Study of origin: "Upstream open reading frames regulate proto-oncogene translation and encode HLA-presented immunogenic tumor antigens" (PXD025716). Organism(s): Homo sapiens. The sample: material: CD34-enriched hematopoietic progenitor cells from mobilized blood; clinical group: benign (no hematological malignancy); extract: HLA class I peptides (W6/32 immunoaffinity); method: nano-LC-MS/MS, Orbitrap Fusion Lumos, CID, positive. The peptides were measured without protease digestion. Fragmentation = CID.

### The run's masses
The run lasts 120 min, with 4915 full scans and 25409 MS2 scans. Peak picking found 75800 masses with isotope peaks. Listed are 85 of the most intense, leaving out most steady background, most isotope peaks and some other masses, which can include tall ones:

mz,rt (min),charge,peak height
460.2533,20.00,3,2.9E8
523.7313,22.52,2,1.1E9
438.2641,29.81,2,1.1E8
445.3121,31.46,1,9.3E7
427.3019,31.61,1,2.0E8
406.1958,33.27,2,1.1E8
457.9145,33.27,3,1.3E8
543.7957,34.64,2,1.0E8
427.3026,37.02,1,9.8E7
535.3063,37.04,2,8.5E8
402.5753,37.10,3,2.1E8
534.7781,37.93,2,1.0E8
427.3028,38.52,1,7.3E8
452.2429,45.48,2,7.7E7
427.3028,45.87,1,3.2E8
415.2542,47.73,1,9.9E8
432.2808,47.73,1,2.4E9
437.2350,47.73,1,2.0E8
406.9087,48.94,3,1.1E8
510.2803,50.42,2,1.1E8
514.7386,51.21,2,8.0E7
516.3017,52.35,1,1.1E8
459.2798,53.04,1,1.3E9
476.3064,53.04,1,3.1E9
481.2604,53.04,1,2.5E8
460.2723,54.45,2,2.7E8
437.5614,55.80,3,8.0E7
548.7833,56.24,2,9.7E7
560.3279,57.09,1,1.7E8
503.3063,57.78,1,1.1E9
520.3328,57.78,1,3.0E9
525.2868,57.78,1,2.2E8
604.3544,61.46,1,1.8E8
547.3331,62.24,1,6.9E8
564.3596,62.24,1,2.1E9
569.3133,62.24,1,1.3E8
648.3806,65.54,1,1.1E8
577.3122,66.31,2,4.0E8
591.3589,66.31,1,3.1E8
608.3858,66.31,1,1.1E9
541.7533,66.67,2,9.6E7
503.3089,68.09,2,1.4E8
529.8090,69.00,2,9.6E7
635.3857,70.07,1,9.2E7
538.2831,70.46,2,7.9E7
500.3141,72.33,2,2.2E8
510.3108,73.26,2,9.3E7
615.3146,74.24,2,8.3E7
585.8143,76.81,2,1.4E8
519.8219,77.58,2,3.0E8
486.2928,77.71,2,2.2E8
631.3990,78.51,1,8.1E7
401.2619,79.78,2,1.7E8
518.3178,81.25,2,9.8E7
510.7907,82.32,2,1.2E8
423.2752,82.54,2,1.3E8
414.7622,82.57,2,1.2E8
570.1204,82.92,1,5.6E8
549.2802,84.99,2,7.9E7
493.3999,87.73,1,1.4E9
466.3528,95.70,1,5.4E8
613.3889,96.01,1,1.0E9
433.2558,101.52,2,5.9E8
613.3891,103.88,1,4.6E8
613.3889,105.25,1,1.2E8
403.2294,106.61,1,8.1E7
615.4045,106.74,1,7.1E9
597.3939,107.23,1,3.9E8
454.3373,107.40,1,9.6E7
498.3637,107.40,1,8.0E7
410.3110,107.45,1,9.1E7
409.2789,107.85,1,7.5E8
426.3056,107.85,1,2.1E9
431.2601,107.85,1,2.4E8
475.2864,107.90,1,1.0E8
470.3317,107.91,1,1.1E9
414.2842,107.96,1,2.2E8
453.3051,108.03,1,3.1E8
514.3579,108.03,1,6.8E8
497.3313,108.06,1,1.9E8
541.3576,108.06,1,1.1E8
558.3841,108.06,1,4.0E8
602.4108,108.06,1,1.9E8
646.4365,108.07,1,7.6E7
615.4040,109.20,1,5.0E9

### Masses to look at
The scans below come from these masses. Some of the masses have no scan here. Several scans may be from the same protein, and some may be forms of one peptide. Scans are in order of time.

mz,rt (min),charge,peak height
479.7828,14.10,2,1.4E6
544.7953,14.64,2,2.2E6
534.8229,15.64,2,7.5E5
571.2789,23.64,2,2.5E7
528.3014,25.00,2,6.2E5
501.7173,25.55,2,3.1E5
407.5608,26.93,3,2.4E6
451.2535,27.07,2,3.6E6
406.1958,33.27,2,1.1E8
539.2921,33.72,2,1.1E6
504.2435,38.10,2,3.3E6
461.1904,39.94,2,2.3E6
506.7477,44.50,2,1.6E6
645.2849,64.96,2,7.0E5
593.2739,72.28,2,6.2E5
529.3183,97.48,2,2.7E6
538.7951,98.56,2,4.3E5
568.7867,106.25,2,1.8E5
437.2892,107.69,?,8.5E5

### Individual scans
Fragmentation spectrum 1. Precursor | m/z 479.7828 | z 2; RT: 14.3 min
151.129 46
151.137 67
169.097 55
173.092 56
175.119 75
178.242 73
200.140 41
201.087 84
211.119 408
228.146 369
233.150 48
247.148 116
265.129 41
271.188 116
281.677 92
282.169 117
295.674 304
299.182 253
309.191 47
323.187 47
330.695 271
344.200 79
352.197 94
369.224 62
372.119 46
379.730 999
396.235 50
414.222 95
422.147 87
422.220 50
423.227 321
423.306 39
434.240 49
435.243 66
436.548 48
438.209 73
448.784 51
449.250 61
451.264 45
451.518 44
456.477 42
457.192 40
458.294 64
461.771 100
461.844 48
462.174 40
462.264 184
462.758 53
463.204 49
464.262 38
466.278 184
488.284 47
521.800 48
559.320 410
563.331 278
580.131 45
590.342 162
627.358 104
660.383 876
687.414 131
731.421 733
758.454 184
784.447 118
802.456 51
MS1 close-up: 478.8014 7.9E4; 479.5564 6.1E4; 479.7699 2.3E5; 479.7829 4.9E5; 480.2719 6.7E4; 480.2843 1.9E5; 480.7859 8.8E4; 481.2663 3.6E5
Marked peaks: 369.224 (y3 +PRP); 466.278 (y4 +P); 563.331 (y5 +P); 282.169 (y5^2+); 660.383 (y6 +P); 330.695 (y6^2+); 731.421 (y7 +A); 228.146 (b2 +AR); 299.182 (b3 +A); 396.235 (b4 +P); 247.148 (b5^2+ +P); 590.342 (b6 +P); 295.674 (b6^2+); 344.200 (b7^2+ +P); 352.197 (y3-17); 449.250 (y4-17); 211.119 (b2-17); 271.188 (a3); 169.097 (int AP)
Likeliest peptide: ARAPPPPRP [near certain, 99%]

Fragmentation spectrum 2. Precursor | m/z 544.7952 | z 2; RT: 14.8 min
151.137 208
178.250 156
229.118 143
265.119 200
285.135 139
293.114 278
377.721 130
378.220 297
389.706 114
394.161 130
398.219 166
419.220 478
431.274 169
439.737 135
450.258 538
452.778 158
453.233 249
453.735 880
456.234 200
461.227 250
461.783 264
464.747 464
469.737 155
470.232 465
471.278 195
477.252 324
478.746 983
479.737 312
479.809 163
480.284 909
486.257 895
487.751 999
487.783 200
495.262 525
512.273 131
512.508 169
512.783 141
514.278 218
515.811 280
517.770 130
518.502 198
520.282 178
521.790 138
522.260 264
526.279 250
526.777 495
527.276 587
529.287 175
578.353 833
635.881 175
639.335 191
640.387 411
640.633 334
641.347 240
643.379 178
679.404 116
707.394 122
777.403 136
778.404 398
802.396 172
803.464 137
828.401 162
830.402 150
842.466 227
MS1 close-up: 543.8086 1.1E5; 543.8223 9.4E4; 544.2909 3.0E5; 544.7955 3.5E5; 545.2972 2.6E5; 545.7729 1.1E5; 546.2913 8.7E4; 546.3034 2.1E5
Marked peaks: 639.335 (y5); 450.258 (b4); 578.353 (b5 +K); 679.404 (b6 +T); 842.466 (b7 +Y); 486.257 (b8^2+ +E); 229.118 (y2-18); 477.252 (b8-18^2+)
Likeliest peptide: GRHVKTYEV [near certain, 99%]

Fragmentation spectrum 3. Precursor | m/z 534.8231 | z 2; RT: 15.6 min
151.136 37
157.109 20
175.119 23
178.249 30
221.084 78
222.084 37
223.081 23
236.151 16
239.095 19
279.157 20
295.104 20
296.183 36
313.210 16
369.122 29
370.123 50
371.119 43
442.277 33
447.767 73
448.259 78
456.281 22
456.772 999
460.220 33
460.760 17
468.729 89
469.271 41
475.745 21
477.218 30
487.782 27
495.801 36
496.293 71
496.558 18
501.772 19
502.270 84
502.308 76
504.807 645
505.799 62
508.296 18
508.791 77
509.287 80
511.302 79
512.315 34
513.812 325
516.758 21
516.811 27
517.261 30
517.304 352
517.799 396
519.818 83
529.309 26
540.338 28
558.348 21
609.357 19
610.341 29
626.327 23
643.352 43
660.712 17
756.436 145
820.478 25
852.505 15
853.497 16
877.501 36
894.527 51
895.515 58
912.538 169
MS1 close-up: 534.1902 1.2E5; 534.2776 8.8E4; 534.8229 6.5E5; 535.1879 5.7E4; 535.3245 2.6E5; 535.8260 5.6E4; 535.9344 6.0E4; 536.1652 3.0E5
Marked peaks: 175.119 (y1 +R); 442.277 (y4 +PIG); 529.309 (y5 +S); 643.352 (y6 +N); 756.436 (y7 +L); 912.538 (y8 +R); 456.772 (y8^2+); 313.210 (b2 +RR); 540.338 (b4 +LN); 894.527 (b8); 447.767 (b8^2+); 157.109 (y1-18); 511.302 (y5-18); 626.327 (y6-17); 895.515 (y8-17); 448.259 (y8-17^2+); 296.183 (b2-17); 609.357 (b5-18); 610.341 (b5-17); 820.478 (b7-17); 877.501 (b8-17)
Likeliest peptide: RRLNSPIGR [near certain, 99%]

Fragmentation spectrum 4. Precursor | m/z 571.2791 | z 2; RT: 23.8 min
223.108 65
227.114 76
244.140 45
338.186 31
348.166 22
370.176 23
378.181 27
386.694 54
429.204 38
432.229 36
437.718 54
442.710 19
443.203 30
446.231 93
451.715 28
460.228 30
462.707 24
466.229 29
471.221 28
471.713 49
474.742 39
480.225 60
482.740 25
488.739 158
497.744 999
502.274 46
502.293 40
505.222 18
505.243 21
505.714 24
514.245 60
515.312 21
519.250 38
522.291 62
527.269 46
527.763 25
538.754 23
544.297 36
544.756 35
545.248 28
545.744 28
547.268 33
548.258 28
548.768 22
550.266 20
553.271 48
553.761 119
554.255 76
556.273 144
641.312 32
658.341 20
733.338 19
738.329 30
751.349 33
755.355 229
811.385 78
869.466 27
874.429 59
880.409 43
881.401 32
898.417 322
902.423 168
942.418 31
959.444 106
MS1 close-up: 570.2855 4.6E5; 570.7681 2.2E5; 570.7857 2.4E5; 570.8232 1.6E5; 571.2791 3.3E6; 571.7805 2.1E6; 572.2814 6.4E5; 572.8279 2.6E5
Marked peaks: 223.108 (y2 +GF); 370.176 (y3 +F); 811.385 (y8); 898.417 (y9 +S); 527.763 (y10^2+ +R); 244.140 (b2 +SR); 544.297 (b5 +SGR); 658.341 (b7 +GG); 386.694 (b8^2+ +N); 460.228 (b9^2+ +F); 488.739 (b10^2+ +G); 880.409 (y9-18); 519.250 (y10-17^2+); 227.114 (b2-17); 527.269 (b5-17); 641.312 (b7-17); 755.355 (b8-17); 378.181 (b8-17^2+); 902.423 (b9-17); 451.715 (b9-17^2+); 959.444 (b10-17); 480.225 (b10-17^2+)
Likeliest peptide: SRSGRGGNFGF [near certain, 99%]

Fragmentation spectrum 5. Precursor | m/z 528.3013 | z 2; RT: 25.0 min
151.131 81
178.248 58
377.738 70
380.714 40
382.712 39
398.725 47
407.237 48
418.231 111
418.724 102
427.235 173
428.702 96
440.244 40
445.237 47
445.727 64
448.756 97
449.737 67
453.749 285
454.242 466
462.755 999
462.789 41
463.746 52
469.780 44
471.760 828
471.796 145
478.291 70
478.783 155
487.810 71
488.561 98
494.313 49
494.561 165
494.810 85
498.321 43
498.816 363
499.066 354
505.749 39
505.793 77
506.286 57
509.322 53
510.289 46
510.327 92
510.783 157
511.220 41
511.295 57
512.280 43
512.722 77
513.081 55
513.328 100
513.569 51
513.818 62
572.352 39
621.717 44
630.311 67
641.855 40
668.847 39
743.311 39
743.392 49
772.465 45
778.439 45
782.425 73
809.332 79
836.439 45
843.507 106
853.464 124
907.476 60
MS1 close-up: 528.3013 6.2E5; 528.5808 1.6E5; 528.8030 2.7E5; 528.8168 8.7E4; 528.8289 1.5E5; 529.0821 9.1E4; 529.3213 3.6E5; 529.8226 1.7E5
Marked peaks: 782.425 (b6); 853.464 (b7 +A); 427.235 (b7^2+); 462.755 (b8^2+ +A); 382.712 (b6-18^2+); 836.439 (b7-17); 418.231 (b7-18^2+); 418.724 (b7-17^2+); 907.476 (b8-17); 453.749 (b8-18^2+); 454.242 (b8-17^2+)
Likeliest peptide: QRLQQQAAL [likely, 80%]

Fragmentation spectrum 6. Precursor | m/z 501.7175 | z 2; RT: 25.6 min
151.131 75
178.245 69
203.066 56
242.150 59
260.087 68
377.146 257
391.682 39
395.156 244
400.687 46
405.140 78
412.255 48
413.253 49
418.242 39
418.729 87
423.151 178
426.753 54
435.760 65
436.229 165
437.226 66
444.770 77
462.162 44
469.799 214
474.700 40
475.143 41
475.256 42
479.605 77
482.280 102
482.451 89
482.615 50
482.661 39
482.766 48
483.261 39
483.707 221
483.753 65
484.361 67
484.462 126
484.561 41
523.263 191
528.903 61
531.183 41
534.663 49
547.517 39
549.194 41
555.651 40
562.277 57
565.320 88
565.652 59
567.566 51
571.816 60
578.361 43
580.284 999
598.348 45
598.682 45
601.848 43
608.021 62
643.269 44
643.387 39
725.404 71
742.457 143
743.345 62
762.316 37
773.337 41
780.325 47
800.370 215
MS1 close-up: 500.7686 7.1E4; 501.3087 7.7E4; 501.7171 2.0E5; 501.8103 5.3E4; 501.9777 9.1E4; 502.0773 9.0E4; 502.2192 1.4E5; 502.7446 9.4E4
Marked peaks: 436.229 (y4); 523.263 (y5 +S); 580.284 (y6 +G); 743.345 (y7 +Y); 800.370 (y8 +G); 400.687 (y8^2+); 203.066 (b2 +SD); 260.087 (b3 +G); 423.151 (b4 +Y); 780.325 (b8); 562.277 (y6-18); 391.682 (y8-18^2+); 405.140 (b4-18); 462.162 (b5-18); 549.194 (b6-18); 762.316 (b8-18); 395.156 (a4)
Likeliest peptide: SDGYGSGRGF [near certain, 99%]

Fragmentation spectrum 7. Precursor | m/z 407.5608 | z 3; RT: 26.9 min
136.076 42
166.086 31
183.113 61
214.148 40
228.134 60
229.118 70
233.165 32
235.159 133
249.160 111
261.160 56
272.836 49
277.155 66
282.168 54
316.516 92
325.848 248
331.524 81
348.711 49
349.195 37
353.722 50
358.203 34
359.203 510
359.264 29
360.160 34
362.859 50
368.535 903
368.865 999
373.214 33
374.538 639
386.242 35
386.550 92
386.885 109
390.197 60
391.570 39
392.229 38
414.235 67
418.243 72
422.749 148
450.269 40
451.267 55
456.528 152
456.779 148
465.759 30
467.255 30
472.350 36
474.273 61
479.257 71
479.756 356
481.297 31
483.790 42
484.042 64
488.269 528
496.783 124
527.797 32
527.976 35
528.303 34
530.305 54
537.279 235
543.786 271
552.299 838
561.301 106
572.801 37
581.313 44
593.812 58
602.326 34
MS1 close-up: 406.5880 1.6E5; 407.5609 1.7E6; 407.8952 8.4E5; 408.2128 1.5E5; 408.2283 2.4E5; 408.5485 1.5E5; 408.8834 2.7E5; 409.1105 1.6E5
Marked peaks: 235.159 (b3^2+ +RRR); 373.214 (b5^2+ +EF); 422.749 (b6^2+ +V); 488.269 (b7^2+ +M); 552.299 (b8^2+ +Q); 228.134 (y2-18); 229.118 (y2-17); 360.160 (y3-17); 414.235 (b6-17^2+); 479.756 (b7-17^2+); 543.786 (b8-17^2+)
Likeliest peptide: RRREFVMQV [near certain, 99%]

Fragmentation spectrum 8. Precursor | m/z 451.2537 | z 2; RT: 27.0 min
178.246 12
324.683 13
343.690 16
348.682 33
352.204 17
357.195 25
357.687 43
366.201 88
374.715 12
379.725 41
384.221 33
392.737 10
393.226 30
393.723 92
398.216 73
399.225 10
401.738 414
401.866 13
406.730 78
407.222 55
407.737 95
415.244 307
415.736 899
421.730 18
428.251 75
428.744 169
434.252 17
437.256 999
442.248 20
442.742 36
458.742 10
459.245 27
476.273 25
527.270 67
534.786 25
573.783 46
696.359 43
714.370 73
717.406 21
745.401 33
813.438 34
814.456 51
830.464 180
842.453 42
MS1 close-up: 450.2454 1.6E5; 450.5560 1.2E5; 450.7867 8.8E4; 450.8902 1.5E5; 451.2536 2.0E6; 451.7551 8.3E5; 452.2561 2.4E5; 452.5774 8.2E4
Marked peaks: none
Likeliest peptide: not identified

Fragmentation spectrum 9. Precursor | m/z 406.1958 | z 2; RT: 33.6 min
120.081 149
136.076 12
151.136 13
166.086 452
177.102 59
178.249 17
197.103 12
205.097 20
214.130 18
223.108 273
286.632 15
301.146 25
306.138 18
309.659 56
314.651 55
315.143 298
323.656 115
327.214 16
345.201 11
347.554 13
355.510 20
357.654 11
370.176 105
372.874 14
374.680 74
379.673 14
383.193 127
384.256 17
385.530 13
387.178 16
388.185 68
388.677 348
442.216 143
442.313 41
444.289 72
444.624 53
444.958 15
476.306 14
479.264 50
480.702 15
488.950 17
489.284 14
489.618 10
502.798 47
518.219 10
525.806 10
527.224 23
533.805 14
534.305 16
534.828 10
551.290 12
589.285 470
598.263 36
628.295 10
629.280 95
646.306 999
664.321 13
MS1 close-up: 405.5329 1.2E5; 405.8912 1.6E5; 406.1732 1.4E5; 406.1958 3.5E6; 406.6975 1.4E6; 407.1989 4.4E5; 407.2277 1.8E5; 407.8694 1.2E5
Against scan 4, the neutral mass is about 330.17 Da lighter. Shared peaks include scan 4's y2 and y3. Shifted by that mass, divided by the ion's charge: scan 4's b5 to 214.130 (b2 here), b10^2+ to 323.656 (b7^2+ here).
Marked peaks: 166.086 (y1 +F); 223.108 (y2 +G); 370.176 (y3 +F); 598.263 (y6 +GGN); 214.130 (b2 +GR); 442.216 (b5 +GGN); 589.285 (b6 +F); 646.306 (b7 +G); 323.656 (b7^2+); 205.097 (y2-18); 197.103 (b2-17); 286.632 (b6-17^2+); 628.295 (b7-18); 629.280 (b7-17); 314.651 (b7-18^2+); 315.143 (b7-17^2+); 120.081 (imm F)
Likeliest peptide: GRGGNFGF [near certain, 99%]

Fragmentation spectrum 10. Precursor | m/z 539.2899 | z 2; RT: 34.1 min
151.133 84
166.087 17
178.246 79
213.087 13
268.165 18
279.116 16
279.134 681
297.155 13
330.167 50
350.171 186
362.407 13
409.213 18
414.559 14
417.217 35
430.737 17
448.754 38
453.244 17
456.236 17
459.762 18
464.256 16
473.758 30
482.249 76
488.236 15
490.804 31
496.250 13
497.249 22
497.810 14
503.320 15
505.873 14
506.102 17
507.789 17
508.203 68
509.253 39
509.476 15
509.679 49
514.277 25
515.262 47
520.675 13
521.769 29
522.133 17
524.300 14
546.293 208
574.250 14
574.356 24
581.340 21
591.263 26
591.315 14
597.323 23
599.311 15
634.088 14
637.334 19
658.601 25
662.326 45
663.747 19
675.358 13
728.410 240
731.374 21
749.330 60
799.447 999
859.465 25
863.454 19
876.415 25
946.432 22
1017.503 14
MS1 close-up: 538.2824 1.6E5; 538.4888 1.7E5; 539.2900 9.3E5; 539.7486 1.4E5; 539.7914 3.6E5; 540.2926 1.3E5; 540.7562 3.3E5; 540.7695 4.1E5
Marked peaks: 279.134 (y2 +PY); 350.171 (y3 +A); 546.293 (y5 +PV); 731.374 (y7 +GQ); 859.465 (y8 +K); 728.410 (b7); 799.447 (b8 +A); 448.754 (b9^2+ +P); 514.277 (b5-18); 515.262 (b5-17); 268.165 (int PVA)
Likeliest peptide: FAKGQPVAPY [near certain, 99%]

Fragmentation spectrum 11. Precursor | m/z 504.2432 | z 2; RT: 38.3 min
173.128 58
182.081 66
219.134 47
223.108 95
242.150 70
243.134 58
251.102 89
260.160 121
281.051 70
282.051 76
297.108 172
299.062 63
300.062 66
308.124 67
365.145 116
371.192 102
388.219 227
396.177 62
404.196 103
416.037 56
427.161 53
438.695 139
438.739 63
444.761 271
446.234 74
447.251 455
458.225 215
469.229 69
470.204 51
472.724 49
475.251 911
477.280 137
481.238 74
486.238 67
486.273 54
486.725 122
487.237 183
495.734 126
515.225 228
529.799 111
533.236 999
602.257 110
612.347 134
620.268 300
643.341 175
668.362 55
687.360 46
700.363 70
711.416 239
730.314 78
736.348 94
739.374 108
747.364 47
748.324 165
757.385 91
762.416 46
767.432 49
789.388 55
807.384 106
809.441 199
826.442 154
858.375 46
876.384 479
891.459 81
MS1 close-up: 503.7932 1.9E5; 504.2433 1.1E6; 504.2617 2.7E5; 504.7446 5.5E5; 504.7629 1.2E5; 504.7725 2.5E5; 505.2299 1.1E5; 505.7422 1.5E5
Marked peaks: 260.160 (y2 +QL); 388.219 (y3 +Q); 475.251 (y4 +S); 643.341 (y6 +PA); 700.363 (y7 +G); 757.385 (y8 +G); 251.102 (b2 +SY); 308.124 (b3 +G); 365.145 (b4 +G); 533.236 (b6 +PA); 620.268 (b7 +S); 748.324 (b8 +Q); 876.384 (b9 +Q); 242.150 (y2-18); 243.134 (y2-17); 371.192 (y3-17); 458.225 (y4-17); 739.374 (y8-18); 515.225 (b6-18); 602.257 (b7-18); 730.314 (b8-18); 858.375 (b9-18); 223.108 (a2); 495.734 (precursor-17^2+)
Likeliest peptide: SYGGPASQQL [near certain, 99%]

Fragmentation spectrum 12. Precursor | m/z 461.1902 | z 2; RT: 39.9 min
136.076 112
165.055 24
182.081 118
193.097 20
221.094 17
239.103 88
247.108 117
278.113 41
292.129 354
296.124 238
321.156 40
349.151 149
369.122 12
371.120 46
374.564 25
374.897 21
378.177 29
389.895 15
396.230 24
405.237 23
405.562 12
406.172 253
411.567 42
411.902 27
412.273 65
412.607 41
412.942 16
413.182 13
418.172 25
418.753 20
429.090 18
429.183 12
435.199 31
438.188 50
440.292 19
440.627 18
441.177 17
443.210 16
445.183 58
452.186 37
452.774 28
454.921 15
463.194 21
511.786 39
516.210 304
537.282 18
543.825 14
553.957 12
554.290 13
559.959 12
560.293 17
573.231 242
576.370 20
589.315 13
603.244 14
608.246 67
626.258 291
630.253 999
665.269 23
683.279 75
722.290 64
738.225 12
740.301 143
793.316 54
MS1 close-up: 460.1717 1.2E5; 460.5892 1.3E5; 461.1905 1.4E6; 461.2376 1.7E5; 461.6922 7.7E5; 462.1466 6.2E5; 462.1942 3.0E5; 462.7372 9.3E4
Marked peaks: 182.081 (y1 +Y); 239.103 (y2 +G); 296.124 (y3 +G); 516.210 (y5 +GY); 573.231 (y6 +G); 630.253 (y7 +G); 793.316 (y8 +Y); 292.129 (b3 +GAY); 349.151 (b4 +G); 406.172 (b5 +G); 463.194 (b6 +G); 626.258 (b7 +Y); 683.279 (b8 +G); 740.301 (b9 +G); 221.094 (y2-18); 278.113 (y3-18); 441.177 (y4-18); 445.183 (b6-18); 608.246 (b7-18); 665.269 (b8-18); 722.290 (b9-18); 321.156 (a4); 378.177 (a5); 435.199 (a6); 452.186 (precursor-18^2+); 136.076 (imm Y)
Likeliest peptide: GAYGGGYGGY [likely, 75%]; or QGYGGYGGY [long shot, 25%]
Different peptides fit this precursor.

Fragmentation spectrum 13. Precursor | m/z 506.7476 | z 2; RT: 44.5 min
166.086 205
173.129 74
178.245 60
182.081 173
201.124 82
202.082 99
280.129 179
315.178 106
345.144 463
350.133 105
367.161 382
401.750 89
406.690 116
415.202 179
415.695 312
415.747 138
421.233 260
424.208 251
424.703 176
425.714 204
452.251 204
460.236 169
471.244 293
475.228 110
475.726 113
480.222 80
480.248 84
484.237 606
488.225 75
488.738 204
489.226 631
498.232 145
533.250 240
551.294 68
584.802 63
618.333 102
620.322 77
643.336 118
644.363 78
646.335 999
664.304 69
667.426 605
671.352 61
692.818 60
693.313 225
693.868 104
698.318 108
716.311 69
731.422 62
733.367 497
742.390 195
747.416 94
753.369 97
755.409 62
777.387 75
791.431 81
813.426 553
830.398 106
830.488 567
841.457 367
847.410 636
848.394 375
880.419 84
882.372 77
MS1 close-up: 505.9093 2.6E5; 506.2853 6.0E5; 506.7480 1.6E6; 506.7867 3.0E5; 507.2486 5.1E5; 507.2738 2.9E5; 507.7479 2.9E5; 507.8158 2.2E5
Marked peaks: 166.086 (y1 +F); 280.129 (y2 +N); 367.161 (y3 +S); 480.248 (y4 +L); 698.318 (y6 +SM); 315.178 (b3 +SAR); 533.250 (b5 +SM); 646.335 (b6 +L); 733.367 (b7 +S); 847.410 (b8 +N); 424.208 (b8^2+); 350.133 (y3-17); 415.202 (b8-18^2+); 415.695 (b8-17^2+); 498.232 (precursor-17^2+)
Likeliest peptide: SARSMLSNF [near certain, 99%]
Probably mixed in: VAVGRALYY (2+), giving 182.081 (y1); 345.144 (y2); 667.426 (b7); 742.390 (y6); 830.488 (b8); 841.457 (y7)

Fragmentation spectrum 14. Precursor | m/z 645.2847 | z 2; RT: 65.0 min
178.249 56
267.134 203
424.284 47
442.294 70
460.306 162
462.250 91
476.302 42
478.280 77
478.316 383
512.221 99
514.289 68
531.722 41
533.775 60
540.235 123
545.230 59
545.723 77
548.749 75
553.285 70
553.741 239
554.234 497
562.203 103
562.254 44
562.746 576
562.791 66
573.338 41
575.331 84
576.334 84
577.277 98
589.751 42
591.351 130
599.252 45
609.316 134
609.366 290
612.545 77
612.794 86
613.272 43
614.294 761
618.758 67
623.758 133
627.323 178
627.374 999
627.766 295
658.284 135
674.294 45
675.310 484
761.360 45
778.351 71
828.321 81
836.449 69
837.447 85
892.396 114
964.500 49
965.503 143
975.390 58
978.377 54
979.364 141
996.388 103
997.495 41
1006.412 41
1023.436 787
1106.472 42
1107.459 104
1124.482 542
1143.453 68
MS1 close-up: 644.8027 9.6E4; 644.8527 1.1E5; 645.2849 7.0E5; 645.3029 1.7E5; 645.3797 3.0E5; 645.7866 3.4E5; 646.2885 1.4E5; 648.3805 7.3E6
Marked peaks: 267.134 (y2 +TF); 512.221 (y4 +NM); 599.252 (y5 +S); 828.321 (y7 +DN); 975.390 (y8 +F); 462.250 (b3 +KWF); 577.277 (b4 +D); 778.351 (b6 +NS); 892.396 (b7 +N); 1023.436 (b8 +M); 1124.482 (b9 +T); 562.746 (b9^2+); 1143.453 (y9-18); 674.294 (b5-17); 1006.412 (b8-17); 1106.472 (b9-18); 1107.459 (b9-17); 553.741 (b9-18^2+); 554.234 (b9-17^2+)
Likeliest peptide: KWFDNSNMTF [near certain, 99%]

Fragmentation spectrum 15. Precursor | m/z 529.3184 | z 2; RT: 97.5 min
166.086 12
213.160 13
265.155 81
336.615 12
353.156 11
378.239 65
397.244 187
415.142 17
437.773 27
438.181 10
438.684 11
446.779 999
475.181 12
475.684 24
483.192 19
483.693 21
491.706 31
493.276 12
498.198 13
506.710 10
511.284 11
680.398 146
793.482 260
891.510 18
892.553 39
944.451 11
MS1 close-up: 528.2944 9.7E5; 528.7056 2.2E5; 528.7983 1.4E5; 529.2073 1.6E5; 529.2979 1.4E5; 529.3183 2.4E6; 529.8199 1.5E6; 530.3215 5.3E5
Marked peaks: 166.086 (y1 +F); 265.155 (y2 +V); 378.239 (y3 +I); 680.398 (b6); 793.482 (b7 +I); 892.553 (b8 +V)
Likeliest peptide: QEVPIIIVF [very likely, 90%]

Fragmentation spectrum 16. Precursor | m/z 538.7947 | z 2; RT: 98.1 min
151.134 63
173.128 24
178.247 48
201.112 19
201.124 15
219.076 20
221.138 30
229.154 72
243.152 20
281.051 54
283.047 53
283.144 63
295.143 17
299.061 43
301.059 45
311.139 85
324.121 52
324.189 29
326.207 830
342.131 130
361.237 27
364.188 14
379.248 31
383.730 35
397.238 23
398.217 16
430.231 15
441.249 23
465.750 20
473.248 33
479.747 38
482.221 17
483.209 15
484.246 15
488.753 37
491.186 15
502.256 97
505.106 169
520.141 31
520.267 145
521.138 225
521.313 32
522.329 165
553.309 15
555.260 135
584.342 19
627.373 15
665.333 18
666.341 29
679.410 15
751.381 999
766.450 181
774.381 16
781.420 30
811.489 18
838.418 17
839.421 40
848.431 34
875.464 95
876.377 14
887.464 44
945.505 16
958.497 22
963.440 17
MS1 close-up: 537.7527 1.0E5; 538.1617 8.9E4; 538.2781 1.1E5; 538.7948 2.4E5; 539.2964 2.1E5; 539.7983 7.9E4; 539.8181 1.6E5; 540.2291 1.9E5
Marked peaks: 229.154 (y2 +PL); 326.207 (y3 +P); 522.329 (y5 +PV); 766.450 (y7 +PF); 311.139 (b2 +FY); 555.260 (b4 +PF); 751.381 (b6 +PV); 848.431 (b7 +P); 283.144 (a2); 441.249 (int PFPV)
Likeliest peptide: FYPFPVPPL [near certain, 99%]

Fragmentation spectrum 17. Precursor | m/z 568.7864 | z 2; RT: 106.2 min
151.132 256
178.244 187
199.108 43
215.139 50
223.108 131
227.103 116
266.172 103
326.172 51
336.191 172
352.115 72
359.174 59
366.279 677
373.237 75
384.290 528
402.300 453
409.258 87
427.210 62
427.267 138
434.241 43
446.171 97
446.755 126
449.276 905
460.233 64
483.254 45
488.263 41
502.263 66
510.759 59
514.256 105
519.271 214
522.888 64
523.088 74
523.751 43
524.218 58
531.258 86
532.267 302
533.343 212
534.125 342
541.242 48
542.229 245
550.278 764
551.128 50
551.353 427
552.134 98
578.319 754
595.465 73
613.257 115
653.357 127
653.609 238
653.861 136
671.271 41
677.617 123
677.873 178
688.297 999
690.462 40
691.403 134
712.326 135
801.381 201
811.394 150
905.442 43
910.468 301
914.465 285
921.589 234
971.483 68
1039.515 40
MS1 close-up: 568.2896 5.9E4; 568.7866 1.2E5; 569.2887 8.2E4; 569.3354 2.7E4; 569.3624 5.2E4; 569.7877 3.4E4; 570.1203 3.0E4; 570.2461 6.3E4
Marked peaks: 223.108 (y2 +GF); 336.191 (y3 +L); 449.276 (y4 +I); 578.319 (y5 +E); 691.403 (y6 +L); 446.171 (b4); 688.297 (b6 +LE); 801.381 (b7 +I); 914.465 (b8 +L); 971.483 (b9 +G); 541.242 (b5-18); 542.229 (b5-17); 671.271 (b6-17); 359.174 (int NML)
Likeliest peptide: AENMLEILGF [near certain, 99%]

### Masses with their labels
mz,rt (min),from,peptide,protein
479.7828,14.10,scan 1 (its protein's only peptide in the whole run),ARAPPPPRP,PRR14 (rests on one peptide)
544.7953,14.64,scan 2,GRHVKTYEV,DDB1
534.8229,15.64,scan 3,RRLNSPIGR,POLR2B
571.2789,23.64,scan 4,SRSGRGGNFGF,HNRNPA2B1
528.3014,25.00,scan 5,QRLQQQAAL (uncertain),"GATAD2B, if the peptide is right"
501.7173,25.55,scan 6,SDGYGSGRGF,HNRNPA2B1
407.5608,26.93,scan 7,RRREFVMQV,STAU1 (or a close relative)
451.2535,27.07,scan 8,not assigned,-
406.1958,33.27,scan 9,GRGGNFGF,HNRNPA2B1
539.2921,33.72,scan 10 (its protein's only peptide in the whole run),FAKGQPVAPY,HEXIM1 (or a close relative) (rests on one peptide)
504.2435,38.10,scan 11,SYGGPASQQL,HNRNPH1 (or a close relative)
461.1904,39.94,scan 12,GAYGGGYGGY (uncertain),"HNRNPH1 (or a close relative), if the peptide is right"
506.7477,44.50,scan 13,SARSMLSNF,GATAD2B
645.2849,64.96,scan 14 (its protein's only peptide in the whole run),KWFDNSNMTF,CD302 (rests on one peptide)
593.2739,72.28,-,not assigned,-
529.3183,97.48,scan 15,QEVPIIIVF,POLR2B
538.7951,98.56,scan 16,FYPFPVPPL,STAU1
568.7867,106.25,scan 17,AENMLEILGF,STAU1
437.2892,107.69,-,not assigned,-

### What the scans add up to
- Scans 3 and 15: 2 peptides of DNA-directed RNA polymerase II subunit RPB2 (POLR2B, P30876). These scans cover residues 265-273 and 483-491 of its 1174 residues.
- Scans 4, 6 and 9: 3 peptides of Heterogeneous nuclear ribonucleoproteins A2/B1 (HNRNPA2B1, P22626). These scans cover residues 199-209 and 231-240 of its 353 residues.
- Scans 7, 16 and 17: 3 peptides of Double-stranded RNA-binding protein Staufen homolog 1 (STAU1, O95793). These scans cover residues 117-125, 315-323 and 345-354 of its 577 residues. 1 of the peptides could also come from a close relative.